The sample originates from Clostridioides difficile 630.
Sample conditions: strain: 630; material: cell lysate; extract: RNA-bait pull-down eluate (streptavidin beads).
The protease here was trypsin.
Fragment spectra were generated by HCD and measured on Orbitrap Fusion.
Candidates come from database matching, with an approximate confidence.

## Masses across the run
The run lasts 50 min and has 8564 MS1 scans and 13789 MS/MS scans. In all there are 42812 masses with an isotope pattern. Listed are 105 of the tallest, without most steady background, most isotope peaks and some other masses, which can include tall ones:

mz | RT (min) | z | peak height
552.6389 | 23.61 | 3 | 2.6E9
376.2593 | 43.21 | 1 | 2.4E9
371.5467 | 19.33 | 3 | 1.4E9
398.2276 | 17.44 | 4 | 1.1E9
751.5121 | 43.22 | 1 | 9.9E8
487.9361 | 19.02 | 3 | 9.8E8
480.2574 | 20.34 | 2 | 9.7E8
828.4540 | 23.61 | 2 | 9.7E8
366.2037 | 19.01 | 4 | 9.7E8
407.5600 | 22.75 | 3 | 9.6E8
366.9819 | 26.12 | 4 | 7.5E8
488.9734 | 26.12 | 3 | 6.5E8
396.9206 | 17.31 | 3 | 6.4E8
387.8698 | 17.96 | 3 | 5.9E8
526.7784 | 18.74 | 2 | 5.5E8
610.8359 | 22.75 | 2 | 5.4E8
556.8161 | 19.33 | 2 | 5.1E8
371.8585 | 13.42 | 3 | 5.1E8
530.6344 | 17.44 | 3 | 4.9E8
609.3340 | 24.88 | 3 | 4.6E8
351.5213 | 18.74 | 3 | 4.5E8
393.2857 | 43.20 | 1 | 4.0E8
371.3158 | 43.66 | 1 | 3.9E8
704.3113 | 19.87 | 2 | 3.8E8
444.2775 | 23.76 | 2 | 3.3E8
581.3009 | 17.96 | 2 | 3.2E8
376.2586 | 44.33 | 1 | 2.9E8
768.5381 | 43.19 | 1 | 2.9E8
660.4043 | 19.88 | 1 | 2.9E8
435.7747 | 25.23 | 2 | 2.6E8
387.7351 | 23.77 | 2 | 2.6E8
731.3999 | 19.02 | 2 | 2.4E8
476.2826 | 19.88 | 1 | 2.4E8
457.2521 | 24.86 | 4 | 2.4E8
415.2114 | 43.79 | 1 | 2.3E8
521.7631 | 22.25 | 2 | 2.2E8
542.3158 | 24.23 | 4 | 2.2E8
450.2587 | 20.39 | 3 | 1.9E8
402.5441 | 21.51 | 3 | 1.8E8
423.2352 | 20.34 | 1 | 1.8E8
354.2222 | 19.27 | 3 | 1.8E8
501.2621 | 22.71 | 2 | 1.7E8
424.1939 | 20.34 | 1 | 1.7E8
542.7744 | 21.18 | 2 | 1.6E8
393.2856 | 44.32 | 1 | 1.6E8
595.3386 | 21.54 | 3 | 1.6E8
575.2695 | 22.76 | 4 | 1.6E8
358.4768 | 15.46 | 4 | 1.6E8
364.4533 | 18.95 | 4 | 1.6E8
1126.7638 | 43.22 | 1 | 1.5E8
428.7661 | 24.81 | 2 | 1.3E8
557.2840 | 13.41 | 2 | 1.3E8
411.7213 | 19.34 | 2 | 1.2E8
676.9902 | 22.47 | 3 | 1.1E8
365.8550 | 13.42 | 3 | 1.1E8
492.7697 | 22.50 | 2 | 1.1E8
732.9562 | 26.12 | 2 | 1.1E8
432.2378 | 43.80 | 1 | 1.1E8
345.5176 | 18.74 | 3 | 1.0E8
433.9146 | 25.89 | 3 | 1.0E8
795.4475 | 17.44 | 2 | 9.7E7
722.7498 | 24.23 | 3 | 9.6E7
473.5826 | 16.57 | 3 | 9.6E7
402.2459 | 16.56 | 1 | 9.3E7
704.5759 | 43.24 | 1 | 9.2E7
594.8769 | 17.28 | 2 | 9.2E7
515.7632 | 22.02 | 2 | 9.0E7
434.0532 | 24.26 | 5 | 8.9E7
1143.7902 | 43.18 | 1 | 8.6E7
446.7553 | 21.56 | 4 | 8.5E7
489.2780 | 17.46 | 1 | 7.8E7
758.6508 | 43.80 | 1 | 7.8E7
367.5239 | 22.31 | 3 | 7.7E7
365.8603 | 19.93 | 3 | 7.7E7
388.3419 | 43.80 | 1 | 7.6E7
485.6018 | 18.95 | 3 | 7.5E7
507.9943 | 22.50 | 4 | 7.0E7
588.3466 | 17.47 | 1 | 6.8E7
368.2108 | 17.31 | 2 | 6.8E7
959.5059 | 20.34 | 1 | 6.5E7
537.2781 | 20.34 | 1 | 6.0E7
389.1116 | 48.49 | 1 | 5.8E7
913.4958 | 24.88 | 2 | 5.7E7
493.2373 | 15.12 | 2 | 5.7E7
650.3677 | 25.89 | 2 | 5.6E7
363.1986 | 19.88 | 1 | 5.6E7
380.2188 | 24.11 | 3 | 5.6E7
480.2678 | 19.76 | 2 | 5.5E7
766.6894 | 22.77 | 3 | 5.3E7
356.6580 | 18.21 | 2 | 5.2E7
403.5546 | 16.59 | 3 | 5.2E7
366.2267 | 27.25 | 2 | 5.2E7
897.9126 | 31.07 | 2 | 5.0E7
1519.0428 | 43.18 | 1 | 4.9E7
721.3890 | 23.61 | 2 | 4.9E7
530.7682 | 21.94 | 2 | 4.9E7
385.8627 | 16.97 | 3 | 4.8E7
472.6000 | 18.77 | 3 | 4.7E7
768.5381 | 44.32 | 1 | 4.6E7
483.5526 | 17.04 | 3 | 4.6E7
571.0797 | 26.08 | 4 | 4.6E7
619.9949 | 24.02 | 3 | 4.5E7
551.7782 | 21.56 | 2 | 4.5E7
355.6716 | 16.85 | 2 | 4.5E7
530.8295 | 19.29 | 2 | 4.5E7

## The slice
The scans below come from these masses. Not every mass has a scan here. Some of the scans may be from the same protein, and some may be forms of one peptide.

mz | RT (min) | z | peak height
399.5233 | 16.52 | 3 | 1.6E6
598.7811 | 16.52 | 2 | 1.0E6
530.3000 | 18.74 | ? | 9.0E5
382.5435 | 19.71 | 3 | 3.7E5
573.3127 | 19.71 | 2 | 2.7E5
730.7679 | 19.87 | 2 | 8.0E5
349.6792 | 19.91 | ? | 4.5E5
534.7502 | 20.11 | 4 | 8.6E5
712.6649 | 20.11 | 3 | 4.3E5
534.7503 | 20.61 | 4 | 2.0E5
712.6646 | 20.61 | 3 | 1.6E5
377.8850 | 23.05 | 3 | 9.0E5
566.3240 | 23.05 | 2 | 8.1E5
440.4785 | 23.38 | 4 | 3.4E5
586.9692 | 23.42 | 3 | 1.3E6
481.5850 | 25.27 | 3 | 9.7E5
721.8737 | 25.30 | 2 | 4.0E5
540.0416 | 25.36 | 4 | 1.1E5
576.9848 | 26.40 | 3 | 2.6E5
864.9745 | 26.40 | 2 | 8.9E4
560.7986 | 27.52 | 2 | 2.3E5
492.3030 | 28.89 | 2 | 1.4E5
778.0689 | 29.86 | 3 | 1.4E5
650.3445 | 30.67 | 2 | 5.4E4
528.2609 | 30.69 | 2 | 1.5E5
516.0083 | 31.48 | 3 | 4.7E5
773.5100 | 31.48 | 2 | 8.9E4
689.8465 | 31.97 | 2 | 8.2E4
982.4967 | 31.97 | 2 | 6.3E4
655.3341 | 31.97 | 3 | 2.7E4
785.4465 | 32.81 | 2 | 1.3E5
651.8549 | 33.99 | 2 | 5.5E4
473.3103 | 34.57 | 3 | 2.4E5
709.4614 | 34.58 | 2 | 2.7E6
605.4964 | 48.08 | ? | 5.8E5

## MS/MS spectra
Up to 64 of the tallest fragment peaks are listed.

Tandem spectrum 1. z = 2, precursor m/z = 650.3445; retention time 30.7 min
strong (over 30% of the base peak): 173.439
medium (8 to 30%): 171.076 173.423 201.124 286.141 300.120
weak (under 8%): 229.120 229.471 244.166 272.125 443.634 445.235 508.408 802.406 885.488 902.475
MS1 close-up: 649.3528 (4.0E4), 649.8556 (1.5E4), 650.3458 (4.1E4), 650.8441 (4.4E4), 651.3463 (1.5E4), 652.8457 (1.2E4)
Rank 1: DLGLVELDNPSK
Certainty: 0.90
Also possible: nothing close
From: DNA repair protein RadA (radA, Q18CB3)
Fragment assignments: 286.141: b3, 201.124: a2, 802.406: y7, 445.235: y4, 229.120: b2

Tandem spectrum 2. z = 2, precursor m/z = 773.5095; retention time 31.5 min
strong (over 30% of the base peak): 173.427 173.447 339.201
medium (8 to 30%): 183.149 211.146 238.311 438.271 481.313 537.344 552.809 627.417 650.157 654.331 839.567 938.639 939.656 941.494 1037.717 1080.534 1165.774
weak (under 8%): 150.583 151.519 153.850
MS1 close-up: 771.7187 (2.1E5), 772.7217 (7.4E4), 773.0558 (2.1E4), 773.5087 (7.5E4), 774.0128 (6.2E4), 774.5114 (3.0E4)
Rank 1: VAPIQVVIVPIAAKK
Certainty: 0.90
Also possible: nothing close
From: Proline--tRNA ligase 2 (proS2, Q18CD7)
Fragment assignments: 339.201: internal-PIQ, 627.417: y6, 938.639: y9, 1037.717: y10, 839.567: y8, 438.271: internal-PIQV, 1165.774: y11, 481.313: internal-PIAAK

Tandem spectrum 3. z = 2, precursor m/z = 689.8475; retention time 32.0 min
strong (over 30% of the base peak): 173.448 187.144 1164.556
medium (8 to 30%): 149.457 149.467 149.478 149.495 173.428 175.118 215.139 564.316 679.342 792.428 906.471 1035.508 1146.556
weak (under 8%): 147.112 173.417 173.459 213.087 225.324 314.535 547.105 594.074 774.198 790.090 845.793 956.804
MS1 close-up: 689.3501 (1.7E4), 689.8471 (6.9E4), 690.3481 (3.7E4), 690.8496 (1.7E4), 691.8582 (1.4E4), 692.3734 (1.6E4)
Rank 1: TIEENLDLFER
Certainty: 0.99
Also possible: nothing close
From: Glutamine--tRNA ligase (glnS, Q188C8)
Fragment assignments: 187.144: a2, 1164.556: y9, 564.316: y4, 215.139: b2, 1035.508: y8, 679.342: y5, 906.471: y7, 175.118: y1, 792.428: y6, 1146.556: y9-18

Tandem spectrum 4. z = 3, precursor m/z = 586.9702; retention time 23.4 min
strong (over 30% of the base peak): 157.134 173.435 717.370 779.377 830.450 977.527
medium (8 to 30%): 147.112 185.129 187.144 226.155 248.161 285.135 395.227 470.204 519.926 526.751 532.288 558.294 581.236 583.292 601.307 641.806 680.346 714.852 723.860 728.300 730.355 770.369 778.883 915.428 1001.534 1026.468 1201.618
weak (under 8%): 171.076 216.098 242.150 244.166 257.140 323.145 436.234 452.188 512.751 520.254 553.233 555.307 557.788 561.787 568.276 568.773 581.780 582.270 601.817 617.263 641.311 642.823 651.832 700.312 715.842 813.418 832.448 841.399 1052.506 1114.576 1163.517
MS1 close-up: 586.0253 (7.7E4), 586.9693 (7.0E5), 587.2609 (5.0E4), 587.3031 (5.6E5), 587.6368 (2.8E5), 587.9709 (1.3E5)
Rank 1: ALQSGTSHFLGQHFTK
Certainty: 0.99
Also possible: nothing close
From: Proline--tRNA ligase 2 (proS2, Q18CD7)
Fragment assignments: 157.134: a2, 779.377: y14-17^2, 830.450: y7, 717.370: y6, 977.527: y8, 723.860: y13^2, 185.129: b2, 395.227: y3, 248.161: y2, 778.883: y14-18^2, 532.288: y4, 714.852: y13-18^2, 285.135: internal-HF, 558.294: b6, 680.346: y12^2, 601.307: y10^2, 1201.618: y10, 147.112: y1, 216.098: internal-QS, 1114.576: y9, 813.418: y7-17, 242.150: internal-LQ, 557.788: y9^2, 651.832: y11^2, 323.145: internal-GQH, 642.823: y11-18^2, 257.140: internal-HF-28

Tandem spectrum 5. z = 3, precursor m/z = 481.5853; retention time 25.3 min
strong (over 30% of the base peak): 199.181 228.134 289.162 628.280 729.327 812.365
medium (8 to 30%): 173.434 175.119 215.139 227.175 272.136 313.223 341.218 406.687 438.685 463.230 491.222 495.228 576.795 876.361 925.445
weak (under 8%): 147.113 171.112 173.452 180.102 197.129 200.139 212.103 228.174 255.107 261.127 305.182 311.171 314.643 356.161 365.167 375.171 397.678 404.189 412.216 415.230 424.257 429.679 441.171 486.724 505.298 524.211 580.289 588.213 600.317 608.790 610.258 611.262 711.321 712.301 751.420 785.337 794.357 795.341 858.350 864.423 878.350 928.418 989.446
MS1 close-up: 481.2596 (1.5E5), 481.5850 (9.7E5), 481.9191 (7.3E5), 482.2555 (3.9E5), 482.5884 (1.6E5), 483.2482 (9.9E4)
Rank 1: LIGGLIM(+15.99)THSDNR
Certainty: 0.99
Also possible: nothing close
From: Proline--tRNA ligase 2 (proS2, Q18CD7)
Fragment assignments: 199.181: a2, 289.162: y2, 812.365: y7-64, 228.134: internal-IGG, 729.327: y6, 628.280: y5, 876.361: y7, 491.222: y4, 925.445: y8-64, 313.223: a4, 576.795: y11-64^2, 406.687: y7-64^2, 175.119: y1, 438.685: y7^2, 227.175: b2, 272.136: y2-17, 463.230: y8-64^2, 495.228: y8^2, 341.218: b4, 608.790: y11^2, 711.321: y6-18, 989.446: y8, 356.161: y6-18^2, 404.189: y3, 365.167: y6^2, 712.301: y6-17, 858.350: y7-18, 314.643: y5^2, 171.112: internal-IG, 429.679: y7-18^2, 441.171: internal-THSD, 261.127: internal-IM(+15.99)

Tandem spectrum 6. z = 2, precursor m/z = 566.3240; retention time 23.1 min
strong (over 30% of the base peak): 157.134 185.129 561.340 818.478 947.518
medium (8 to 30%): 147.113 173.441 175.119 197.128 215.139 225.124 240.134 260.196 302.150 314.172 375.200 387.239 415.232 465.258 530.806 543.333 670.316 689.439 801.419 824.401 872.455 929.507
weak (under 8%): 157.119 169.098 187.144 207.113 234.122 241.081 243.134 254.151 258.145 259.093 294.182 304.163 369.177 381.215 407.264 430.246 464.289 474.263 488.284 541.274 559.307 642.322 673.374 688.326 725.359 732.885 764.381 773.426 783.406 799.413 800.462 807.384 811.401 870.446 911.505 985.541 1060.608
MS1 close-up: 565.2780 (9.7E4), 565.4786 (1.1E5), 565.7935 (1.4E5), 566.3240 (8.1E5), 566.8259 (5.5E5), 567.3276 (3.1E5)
Rank 1: ALEEKPGFIK
Certainty: 0.99
Also possible: nothing close
From: Proline--tRNA ligase 2 (proS2, Q18CD7)
Fragment assignments: 157.134: a2, 561.340: y5, 947.518: y8, 185.129: b2, 818.478: y7, 215.139: internal-LE-28, 147.113: y1, 689.439: y6, 465.258: y8-18^2, 302.150: internal-PGF, 415.232: internal-PGFI, 530.806: y9^2, 929.507: y8-18, 260.196: y2, 240.134: internal-EK-18, 872.455: b8, 314.172: b3, 225.124: internal-LE-18, 243.134: internal-LE, 800.462: y7-18, 464.289: y4, 430.246: internal-KPGF, 474.263: y8^2, 259.093: internal-EE, 241.081: internal-EE-18, 407.264: y3, 985.541: b9, 258.145: internal-EK, 1060.608: y9

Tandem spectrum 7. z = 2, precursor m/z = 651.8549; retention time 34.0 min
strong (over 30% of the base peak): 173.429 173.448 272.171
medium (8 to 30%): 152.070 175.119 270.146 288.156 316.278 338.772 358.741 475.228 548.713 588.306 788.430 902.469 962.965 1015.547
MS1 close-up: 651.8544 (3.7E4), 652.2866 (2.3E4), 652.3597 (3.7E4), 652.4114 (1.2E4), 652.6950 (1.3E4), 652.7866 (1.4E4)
Rank 1: SSLLNSILGENR
Certainty: 0.99
Also possible: nothing close
From: tRNA modification GTPase MnmE (mnmE, Q181S7)
Fragment assignments: 270.146: b3-18, 902.469: y8, 588.306: y5, 788.430: y7, 288.156: b3, 475.228: y4, 175.119: y1, 1015.547: y9

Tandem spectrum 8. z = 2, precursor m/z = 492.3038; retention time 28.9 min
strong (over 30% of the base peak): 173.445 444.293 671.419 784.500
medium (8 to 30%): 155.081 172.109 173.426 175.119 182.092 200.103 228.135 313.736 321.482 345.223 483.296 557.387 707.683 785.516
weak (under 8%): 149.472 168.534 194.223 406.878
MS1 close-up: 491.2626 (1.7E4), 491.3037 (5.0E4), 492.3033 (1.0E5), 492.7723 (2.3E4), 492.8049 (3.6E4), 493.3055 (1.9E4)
Rank 1: QAINIVLGR
Certainty: 0.99
Also possible: nothing close
From: DNA repair protein RadA (radA, Q18CB3)
Fragment assignments: 671.419: y6, 444.293: y4, 784.500: y7, 228.135: internal-IN, 182.092: b2-18, 483.296: precursor-18^2, 200.103: b2, 345.223: y3, 557.387: y5, 175.119: y1, 172.109: a2

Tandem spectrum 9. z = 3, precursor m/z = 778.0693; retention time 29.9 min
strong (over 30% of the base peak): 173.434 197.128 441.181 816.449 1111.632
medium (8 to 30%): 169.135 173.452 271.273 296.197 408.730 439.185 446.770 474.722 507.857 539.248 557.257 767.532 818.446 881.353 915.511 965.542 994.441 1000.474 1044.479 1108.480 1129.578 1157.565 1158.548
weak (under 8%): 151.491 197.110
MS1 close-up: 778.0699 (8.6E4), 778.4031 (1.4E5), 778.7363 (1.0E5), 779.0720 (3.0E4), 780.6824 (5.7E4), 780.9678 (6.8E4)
Rank 1: ARETM(+15.99)M(+15.99)ELNIPVVPGSESVLK
Certainty: 0.90
Also possible: nothing close
From: Biotin carboxylase (accC, Q187P8)
Fragment assignments: 816.449: y8, 1111.632: y11, 441.181: b7^2, 1044.479: b9-64, 881.353: b7, 1108.480: b9, 915.511: y9, 296.197: internal-PVV, 994.441: b8, 408.730: y8^2, 1157.565: b10-64, 557.257: internal-PGSESV

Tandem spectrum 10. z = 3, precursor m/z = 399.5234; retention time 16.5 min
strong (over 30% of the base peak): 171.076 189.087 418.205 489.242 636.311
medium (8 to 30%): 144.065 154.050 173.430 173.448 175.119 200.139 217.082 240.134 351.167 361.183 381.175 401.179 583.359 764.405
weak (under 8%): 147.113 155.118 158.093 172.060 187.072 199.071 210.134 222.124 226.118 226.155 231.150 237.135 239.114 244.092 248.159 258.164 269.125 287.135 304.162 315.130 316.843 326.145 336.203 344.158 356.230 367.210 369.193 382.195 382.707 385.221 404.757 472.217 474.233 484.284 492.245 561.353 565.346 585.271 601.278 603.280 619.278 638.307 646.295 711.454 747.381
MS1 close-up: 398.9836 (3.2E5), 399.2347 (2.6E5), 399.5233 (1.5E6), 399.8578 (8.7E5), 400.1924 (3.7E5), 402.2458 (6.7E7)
Rank 1: SESEKFAGGER
Certainty: 0.99
Also possible: nothing close
From: Proline--tRNA ligase 2 (proS2, Q18CD7)
Fragment assignments: 636.311: y6, 189.087: a2, 489.242: y5, 418.205: y4, 175.119: y1, 217.082: b2, 764.405: y7, 361.183: y3, 381.175: b7-18^2, 401.179: y4-17, 158.093: y1-17, 382.707: y7^2, 619.278: y6-17, 472.217: y5-17, 344.158: y3-17, 492.245: internal-SEKF, 199.071: b2-18, 304.162: y2, 244.092: internal-GGE, 287.135: y2-17, 747.381: y7-17, 315.130: internal-AGGE, 187.072: internal-GE

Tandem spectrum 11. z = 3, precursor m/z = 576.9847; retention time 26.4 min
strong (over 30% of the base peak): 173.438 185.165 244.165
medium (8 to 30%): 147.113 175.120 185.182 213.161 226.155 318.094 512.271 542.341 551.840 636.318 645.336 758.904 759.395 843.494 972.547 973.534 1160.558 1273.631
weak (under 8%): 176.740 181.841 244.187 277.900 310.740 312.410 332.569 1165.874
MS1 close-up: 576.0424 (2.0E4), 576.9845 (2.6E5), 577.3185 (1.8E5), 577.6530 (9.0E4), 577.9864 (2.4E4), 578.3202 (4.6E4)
Rank 1: VLSDDVKESTLANIPK
Certainty: 0.90
Also possible: nothing close
From: 3-oxoacyl-[acyl-carrier-protein] reductase (fabG, Q18B45)
Fragment assignments: 244.165: y2, 185.165: a2, 318.094: internal-SDD, 213.161: b2, 758.904: y14^2, 226.155: y2-18, 972.547: y9, 147.113: y1, 843.494: y8

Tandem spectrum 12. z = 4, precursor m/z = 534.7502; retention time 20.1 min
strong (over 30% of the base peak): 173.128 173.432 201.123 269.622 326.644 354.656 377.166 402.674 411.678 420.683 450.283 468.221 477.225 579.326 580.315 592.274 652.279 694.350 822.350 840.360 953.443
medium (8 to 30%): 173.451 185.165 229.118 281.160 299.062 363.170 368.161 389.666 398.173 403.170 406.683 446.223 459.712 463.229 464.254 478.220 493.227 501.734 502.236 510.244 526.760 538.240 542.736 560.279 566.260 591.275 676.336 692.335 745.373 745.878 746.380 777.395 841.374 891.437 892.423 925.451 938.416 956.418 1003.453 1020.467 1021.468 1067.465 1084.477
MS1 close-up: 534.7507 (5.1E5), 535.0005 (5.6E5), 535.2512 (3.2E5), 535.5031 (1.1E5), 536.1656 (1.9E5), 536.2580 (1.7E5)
Rank 1: HREDNTSIVENM(+15.99)DEFRK
Certainty: 0.99
Also possible: nothing close
From: Proline--tRNA ligase 2 (proS2, Q18CD7)
Fragment assignments: 411.678: b7-18^2, 420.683: b7^2, 269.622: b4^2, 694.350: y5, 468.221: b8-18^2, 822.350: b7-18, 477.225: b8^2, 579.326: y4, 377.166: b6^2, 840.360: b7, 326.644: b5^2, 450.283: y3, 652.279: b5, 953.443: b8, 201.123: internal-SI, 173.128: internal-SI-28, 592.274: y9^2, 368.161: b6-18^2, 891.437: y7-64, 538.240: b4, 526.760: b9^2, 925.451: a8, 560.279: y9-64^2, 478.220: y7^2, 510.244: a4, 542.736: y8^2, 281.160: y4-18^2, 1084.477: y8, 446.223: y7-64^2, 229.118: internal-VE, 692.335: y11^2, 591.275: b10^2, 676.336: y5-18, 938.416: y7-17

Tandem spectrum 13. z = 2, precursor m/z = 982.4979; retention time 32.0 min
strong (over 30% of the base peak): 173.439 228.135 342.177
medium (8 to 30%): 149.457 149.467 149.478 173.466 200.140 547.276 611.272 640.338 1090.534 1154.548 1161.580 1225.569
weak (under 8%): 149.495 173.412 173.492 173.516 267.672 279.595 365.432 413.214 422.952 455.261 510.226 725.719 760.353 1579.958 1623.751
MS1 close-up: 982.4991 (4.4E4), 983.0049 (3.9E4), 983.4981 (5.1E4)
Rank 1: NININAVAPGFIETDM(+15.99)TK
Certainty: 0.90
Also possible: nothing close
From: 3-oxoacyl-[acyl-carrier-protein] reductase (fabG, Q18B45)
Fragment assignments: 228.135: b2, 342.177: b3, 200.140: a2, 1154.548: y10, 1161.580: y11-64, 640.338: b6, 547.276: y5-64, 1225.569: y11, 611.272: y5, 413.214: internal-NINA, 455.261: b4, 510.226: y4

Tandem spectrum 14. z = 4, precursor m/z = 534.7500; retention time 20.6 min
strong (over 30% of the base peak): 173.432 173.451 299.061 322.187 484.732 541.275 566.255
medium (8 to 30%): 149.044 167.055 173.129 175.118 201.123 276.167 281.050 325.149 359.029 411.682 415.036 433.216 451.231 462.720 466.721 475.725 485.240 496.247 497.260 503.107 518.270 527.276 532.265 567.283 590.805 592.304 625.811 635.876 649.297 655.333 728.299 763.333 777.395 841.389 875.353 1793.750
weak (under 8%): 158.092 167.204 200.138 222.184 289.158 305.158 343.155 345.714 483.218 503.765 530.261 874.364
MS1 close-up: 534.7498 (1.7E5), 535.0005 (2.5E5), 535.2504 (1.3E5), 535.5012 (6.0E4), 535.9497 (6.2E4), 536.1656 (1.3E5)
Rank 1: KHREDNTSIVENM(+15.99)DEFR
Certainty: 0.99
Also possible: nothing close
From: Proline--tRNA ligase 2 (proS2, Q18CD7)
Fragment assignments: 541.275: b9^2, 484.732: b8^2, 566.255: y4, 322.187: y2, 475.725: b8-18^2, 532.265: b9-18^2, 451.231: y3, 175.118: y1, 655.333: b11^2, 649.297: b5-17, 590.805: b10^2, 433.216: y3-18, 763.333: b6-17, 158.092: y1-17, 305.158: y2-17

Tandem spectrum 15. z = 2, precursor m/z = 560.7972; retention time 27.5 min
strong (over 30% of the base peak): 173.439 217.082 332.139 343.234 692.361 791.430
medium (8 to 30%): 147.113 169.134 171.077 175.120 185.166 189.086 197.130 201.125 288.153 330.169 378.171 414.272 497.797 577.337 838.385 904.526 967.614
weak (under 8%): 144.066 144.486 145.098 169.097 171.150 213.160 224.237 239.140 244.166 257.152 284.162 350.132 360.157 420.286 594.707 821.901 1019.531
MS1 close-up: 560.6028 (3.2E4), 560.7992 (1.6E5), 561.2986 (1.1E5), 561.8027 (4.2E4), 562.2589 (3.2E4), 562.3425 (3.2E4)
Rank 1: TDLVDYAPVK
Certainty: 0.99
Also possible: nothing close
From: Proline--tRNA ligase 2 (proS2, Q18CD7)
Fragment assignments: 343.234: y3, 217.082: b2, 692.361: y6, 791.430: y7, 189.086: a2, 577.337: y5, 330.169: b3, 185.166: internal-LV-28, 147.113: y1, 904.526: y8, 169.134: internal-PV-28, 414.272: y4, 197.130: internal-PV, 1019.531: y9, 169.097: internal-AP, 213.160: internal-LV

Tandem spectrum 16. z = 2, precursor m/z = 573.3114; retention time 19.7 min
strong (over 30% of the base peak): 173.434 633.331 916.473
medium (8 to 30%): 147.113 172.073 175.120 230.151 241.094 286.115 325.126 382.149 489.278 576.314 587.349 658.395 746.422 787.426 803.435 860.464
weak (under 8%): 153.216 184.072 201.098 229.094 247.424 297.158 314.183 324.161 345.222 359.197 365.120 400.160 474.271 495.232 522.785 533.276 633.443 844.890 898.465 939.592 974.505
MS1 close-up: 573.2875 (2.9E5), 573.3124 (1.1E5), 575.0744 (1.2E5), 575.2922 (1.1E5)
Rank 1: TKEEALEVAR
Certainty: 0.99
Also possible: nothing close
From: Biotin carboxylase (accC, Q187P8)
Fragment assignments: 916.473: y8, 787.426: y7, 658.395: y6, 230.151: b2, 175.120: y1, 587.349: y5, 898.465: y8-18, 474.271: y4, 522.785: y9^2, 359.197: b3, 345.222: y3

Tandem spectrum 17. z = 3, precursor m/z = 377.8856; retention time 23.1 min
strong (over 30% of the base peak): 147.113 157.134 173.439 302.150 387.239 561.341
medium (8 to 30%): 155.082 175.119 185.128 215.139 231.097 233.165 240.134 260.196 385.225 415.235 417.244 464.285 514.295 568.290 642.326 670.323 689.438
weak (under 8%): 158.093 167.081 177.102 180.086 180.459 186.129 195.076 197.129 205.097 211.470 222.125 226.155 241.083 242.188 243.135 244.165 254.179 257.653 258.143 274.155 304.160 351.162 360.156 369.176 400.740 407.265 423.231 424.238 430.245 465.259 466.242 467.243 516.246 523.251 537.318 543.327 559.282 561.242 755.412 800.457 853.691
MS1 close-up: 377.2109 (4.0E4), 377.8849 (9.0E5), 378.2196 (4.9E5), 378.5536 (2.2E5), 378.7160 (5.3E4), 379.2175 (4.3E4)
Same neutral mass as scan 6, in a different charge state and at about the same time. Shared peaks include that scan's b2, y1, y2, y3, y4, y5 and y6.
Rank 1: ALEEKPGFIK
Certainty: 0.99
Also possible: nothing close
From: Proline--tRNA ligase 2 (proS2, Q18CD7)
Fragment assignments: 157.134: a2, 302.150: internal-PGF, 561.341: y5, 147.113: y1, 415.235: internal-PGFI, 260.196: y2, 464.285: y4, 185.128: b2, 689.438: y6, 407.265: y3, 465.259: y8-18^2, 430.245: internal-KPGF, 400.740: y7-18^2, 242.188: y2-18, 800.457: y7-18

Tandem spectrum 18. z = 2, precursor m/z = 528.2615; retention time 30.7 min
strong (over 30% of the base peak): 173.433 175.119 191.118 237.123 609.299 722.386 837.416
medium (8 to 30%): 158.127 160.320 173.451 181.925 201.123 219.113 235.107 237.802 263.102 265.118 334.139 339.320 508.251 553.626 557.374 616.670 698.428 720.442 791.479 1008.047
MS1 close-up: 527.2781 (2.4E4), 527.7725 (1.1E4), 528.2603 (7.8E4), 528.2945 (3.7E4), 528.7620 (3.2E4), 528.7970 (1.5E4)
Rank 1: AFDITFADR
Certainty: 0.99
Also possible: nothing close
From: Proline--tRNA ligase 2 (proS2, Q18CD7)
Fragment assignments: 609.299: y5, 191.118: a2, 837.416: y7, 175.119: y1, 722.386: y6, 334.139: b3, 508.251: y4, 219.113: b2, 263.102: internal-FD, 235.107: internal-FD-28

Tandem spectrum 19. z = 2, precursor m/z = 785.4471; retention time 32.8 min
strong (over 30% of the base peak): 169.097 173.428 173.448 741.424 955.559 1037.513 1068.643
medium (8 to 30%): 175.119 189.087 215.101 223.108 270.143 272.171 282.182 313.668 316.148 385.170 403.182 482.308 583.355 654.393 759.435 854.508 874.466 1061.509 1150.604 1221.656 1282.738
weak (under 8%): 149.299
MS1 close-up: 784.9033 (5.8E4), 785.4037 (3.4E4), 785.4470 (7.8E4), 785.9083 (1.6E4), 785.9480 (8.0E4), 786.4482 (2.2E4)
Rank 1: STVDVLTLSATPIPR
Certainty: 0.99
Also possible: nothing close
From: Transcription-repair-coupling factor (mfd, Q181A0)
Fragment assignments: 955.559: y9, 741.424: y7, 1068.643: y10, 654.393: y6, 403.182: b4, 482.308: y4, 854.508: y8, 189.087: b2, 1282.738: y12, 270.143: b3-18, 583.355: y5, 215.101: internal-VD, 385.170: b4-18, 272.171: y2, 316.148: internal-TVD, 175.119: y1

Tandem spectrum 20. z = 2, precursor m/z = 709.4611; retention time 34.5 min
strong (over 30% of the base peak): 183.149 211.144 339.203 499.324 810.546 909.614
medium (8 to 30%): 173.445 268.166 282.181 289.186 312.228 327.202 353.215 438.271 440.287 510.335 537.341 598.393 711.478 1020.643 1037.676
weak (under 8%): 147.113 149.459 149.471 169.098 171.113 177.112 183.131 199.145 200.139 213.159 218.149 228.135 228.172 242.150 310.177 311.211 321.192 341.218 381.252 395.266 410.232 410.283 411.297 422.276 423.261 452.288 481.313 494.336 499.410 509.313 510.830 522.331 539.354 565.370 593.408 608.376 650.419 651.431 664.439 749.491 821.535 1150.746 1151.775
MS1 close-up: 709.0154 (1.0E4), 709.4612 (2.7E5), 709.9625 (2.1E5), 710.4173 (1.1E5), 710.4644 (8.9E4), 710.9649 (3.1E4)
Relative to scan 2, the neutral mass is about 128.10 Da lighter. Shifted by that mass: that scan's y6 to 499.324 (y5 here), y8 to 711.478 (y7 here), y9 to 810.546 (y8 here), y10 to 909.614 (y9 here), y11 to 1037.676 (y10 here).
Rank 1: VAPIQVVIVPIAAK
Certainty: 0.99
Also possible: nothing close
From: Proline--tRNA ligase 2 (proS2, Q18CD7)
Fragment assignments: 499.324: y5, 183.149: internal-PI-28, 339.203: internal-PIQ, 810.546: y8, 909.614: y9, 211.144: internal-PI, 711.478: y7, 598.393: y6, 438.271: internal-PIQV, 1037.676: y10, 282.181: internal-API, 289.186: y3, 440.287: internal-IQVV, 268.166: b3, 537.341: internal-PIQVV, 1020.643: y10-17, 312.228: internal-VVI, 327.202: internal-QVV, 650.419: internal-PIQVVI, 200.139: y2-18, 242.150: internal-IQ, 228.135: internal-QV, 481.313: a5, 218.149: y2, 510.830: y10-17^2, 171.113: b2, 147.113: y1, 509.313: b5, 341.218: internal-IQV, 1150.746: y11, 381.252: b4, 213.159: internal-VI, 411.297: internal-VVIV, 608.376: b6, 199.145: internal-VV, 169.098: internal-AP

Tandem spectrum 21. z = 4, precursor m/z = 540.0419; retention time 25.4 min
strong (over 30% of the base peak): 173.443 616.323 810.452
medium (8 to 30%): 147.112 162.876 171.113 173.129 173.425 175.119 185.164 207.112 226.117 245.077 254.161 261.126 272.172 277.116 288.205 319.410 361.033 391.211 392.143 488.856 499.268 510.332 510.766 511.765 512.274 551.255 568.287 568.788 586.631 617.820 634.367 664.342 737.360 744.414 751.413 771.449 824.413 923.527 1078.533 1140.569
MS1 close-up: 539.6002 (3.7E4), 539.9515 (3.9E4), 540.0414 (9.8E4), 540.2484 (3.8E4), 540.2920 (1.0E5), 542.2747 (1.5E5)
Rank 1: AYRPQKFEDVIGQDHIIK
Certainty: 0.99
Also possible: nothing close
From: DNA-directed DNA polymerase (dnaX, Q18C99)
Fragment assignments: 810.452: y7, 616.323: b5, 147.112: y1, 391.211: b3, 510.332: y4, 568.788: b9^2 iso1, 510.766: b8^2, 207.112: a2, 824.413: b14^2, 568.287: b9^2, 744.414: b6, 617.820: b10^2, 923.527: y8

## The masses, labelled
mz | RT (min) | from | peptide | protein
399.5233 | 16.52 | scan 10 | SESEKFAGGER | proS2
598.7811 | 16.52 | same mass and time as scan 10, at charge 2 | SESEKFAGGER | proS2
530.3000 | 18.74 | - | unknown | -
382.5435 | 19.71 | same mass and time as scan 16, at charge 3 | TKEEALEVAR | accC
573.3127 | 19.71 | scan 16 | TKEEALEVAR | accC
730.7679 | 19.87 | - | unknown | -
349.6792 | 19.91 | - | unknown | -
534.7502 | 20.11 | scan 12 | HREDNTSIVENM(+15.99)DEFRK | proS2
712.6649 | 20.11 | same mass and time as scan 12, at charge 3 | HREDNTSIVENM(+15.99)DEFRK | proS2
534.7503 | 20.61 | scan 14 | KHREDNTSIVENM(+15.99)DEFR | proS2
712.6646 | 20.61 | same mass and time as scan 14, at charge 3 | KHREDNTSIVENM(+15.99)DEFR | proS2
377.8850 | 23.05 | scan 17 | ALEEKPGFIK | proS2
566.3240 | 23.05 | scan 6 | ALEEKPGFIK | proS2
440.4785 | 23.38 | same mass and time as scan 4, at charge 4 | ALQSGTSHFLGQHFTK | proS2
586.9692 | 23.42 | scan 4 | ALQSGTSHFLGQHFTK | proS2
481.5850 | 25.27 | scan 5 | LIGGLIM(+15.99)THSDNR | proS2
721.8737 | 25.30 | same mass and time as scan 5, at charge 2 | LIGGLIM(+15.99)THSDNR | proS2
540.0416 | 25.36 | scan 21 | AYRPQKFEDVIGQDHIIK | dnaX
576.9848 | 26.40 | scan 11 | VLSDDVKESTLANIPK | fabG
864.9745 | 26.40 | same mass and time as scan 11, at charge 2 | VLSDDVKESTLANIPK | fabG
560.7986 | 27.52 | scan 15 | TDLVDYAPVK | proS2
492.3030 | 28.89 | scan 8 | QAINIVLGR | radA
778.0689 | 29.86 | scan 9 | ARETM(+15.99)M(+15.99)ELNIPVVPGSESVLK | accC
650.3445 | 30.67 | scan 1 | DLGLVELDNPSK | radA
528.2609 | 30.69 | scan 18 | AFDITFADR | proS2
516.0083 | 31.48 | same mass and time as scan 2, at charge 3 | VAPIQVVIVPIAAKK | proS2
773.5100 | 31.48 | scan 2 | VAPIQVVIVPIAAKK | proS2
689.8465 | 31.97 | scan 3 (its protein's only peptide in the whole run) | TIEENLDLFER | glnS (rests on one peptide)
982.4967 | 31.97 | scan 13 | NININAVAPGFIETDM(+15.99)TK | fabG
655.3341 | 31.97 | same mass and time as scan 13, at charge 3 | NININAVAPGFIETDM(+15.99)TK | fabG
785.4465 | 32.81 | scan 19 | STVDVLTLSATPIPR | mfd
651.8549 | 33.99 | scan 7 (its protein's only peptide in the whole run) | SSLLNSILGENR | mnmE (rests on one peptide)
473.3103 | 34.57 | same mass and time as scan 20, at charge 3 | VAPIQVVIVPIAAK | proS2
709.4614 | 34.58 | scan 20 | VAPIQVVIVPIAAK | proS2
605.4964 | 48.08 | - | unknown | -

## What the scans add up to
- Scans 1 and 8: 2 peptides of DNA repair protein RadA (radA, Q18CB3). These scans cover residues 268-279 and 447-455 of its 457 residues.
- Scans 2, 4, 5, 6, 10, 12, 14, 15, 17, 18 and 20: 10 peptides of Proline--tRNA ligase 2 (proS2, Q18CD7). These scans cover residues 30-39, 205-215, 228-252, 270-282, 290-304 and 402-429 of its 481 residues.
- Scans 9 and 16: 2 peptides of Biotin carboxylase (accC, Q187P8). These scans cover residues 119-149 of its 453 residues.
- Scans 11 and 13: 2 peptides of 3-oxoacyl-[acyl-carrier-protein] reductase (fabG, Q18B45). These scans cover residues 178-211 of its 249 residues.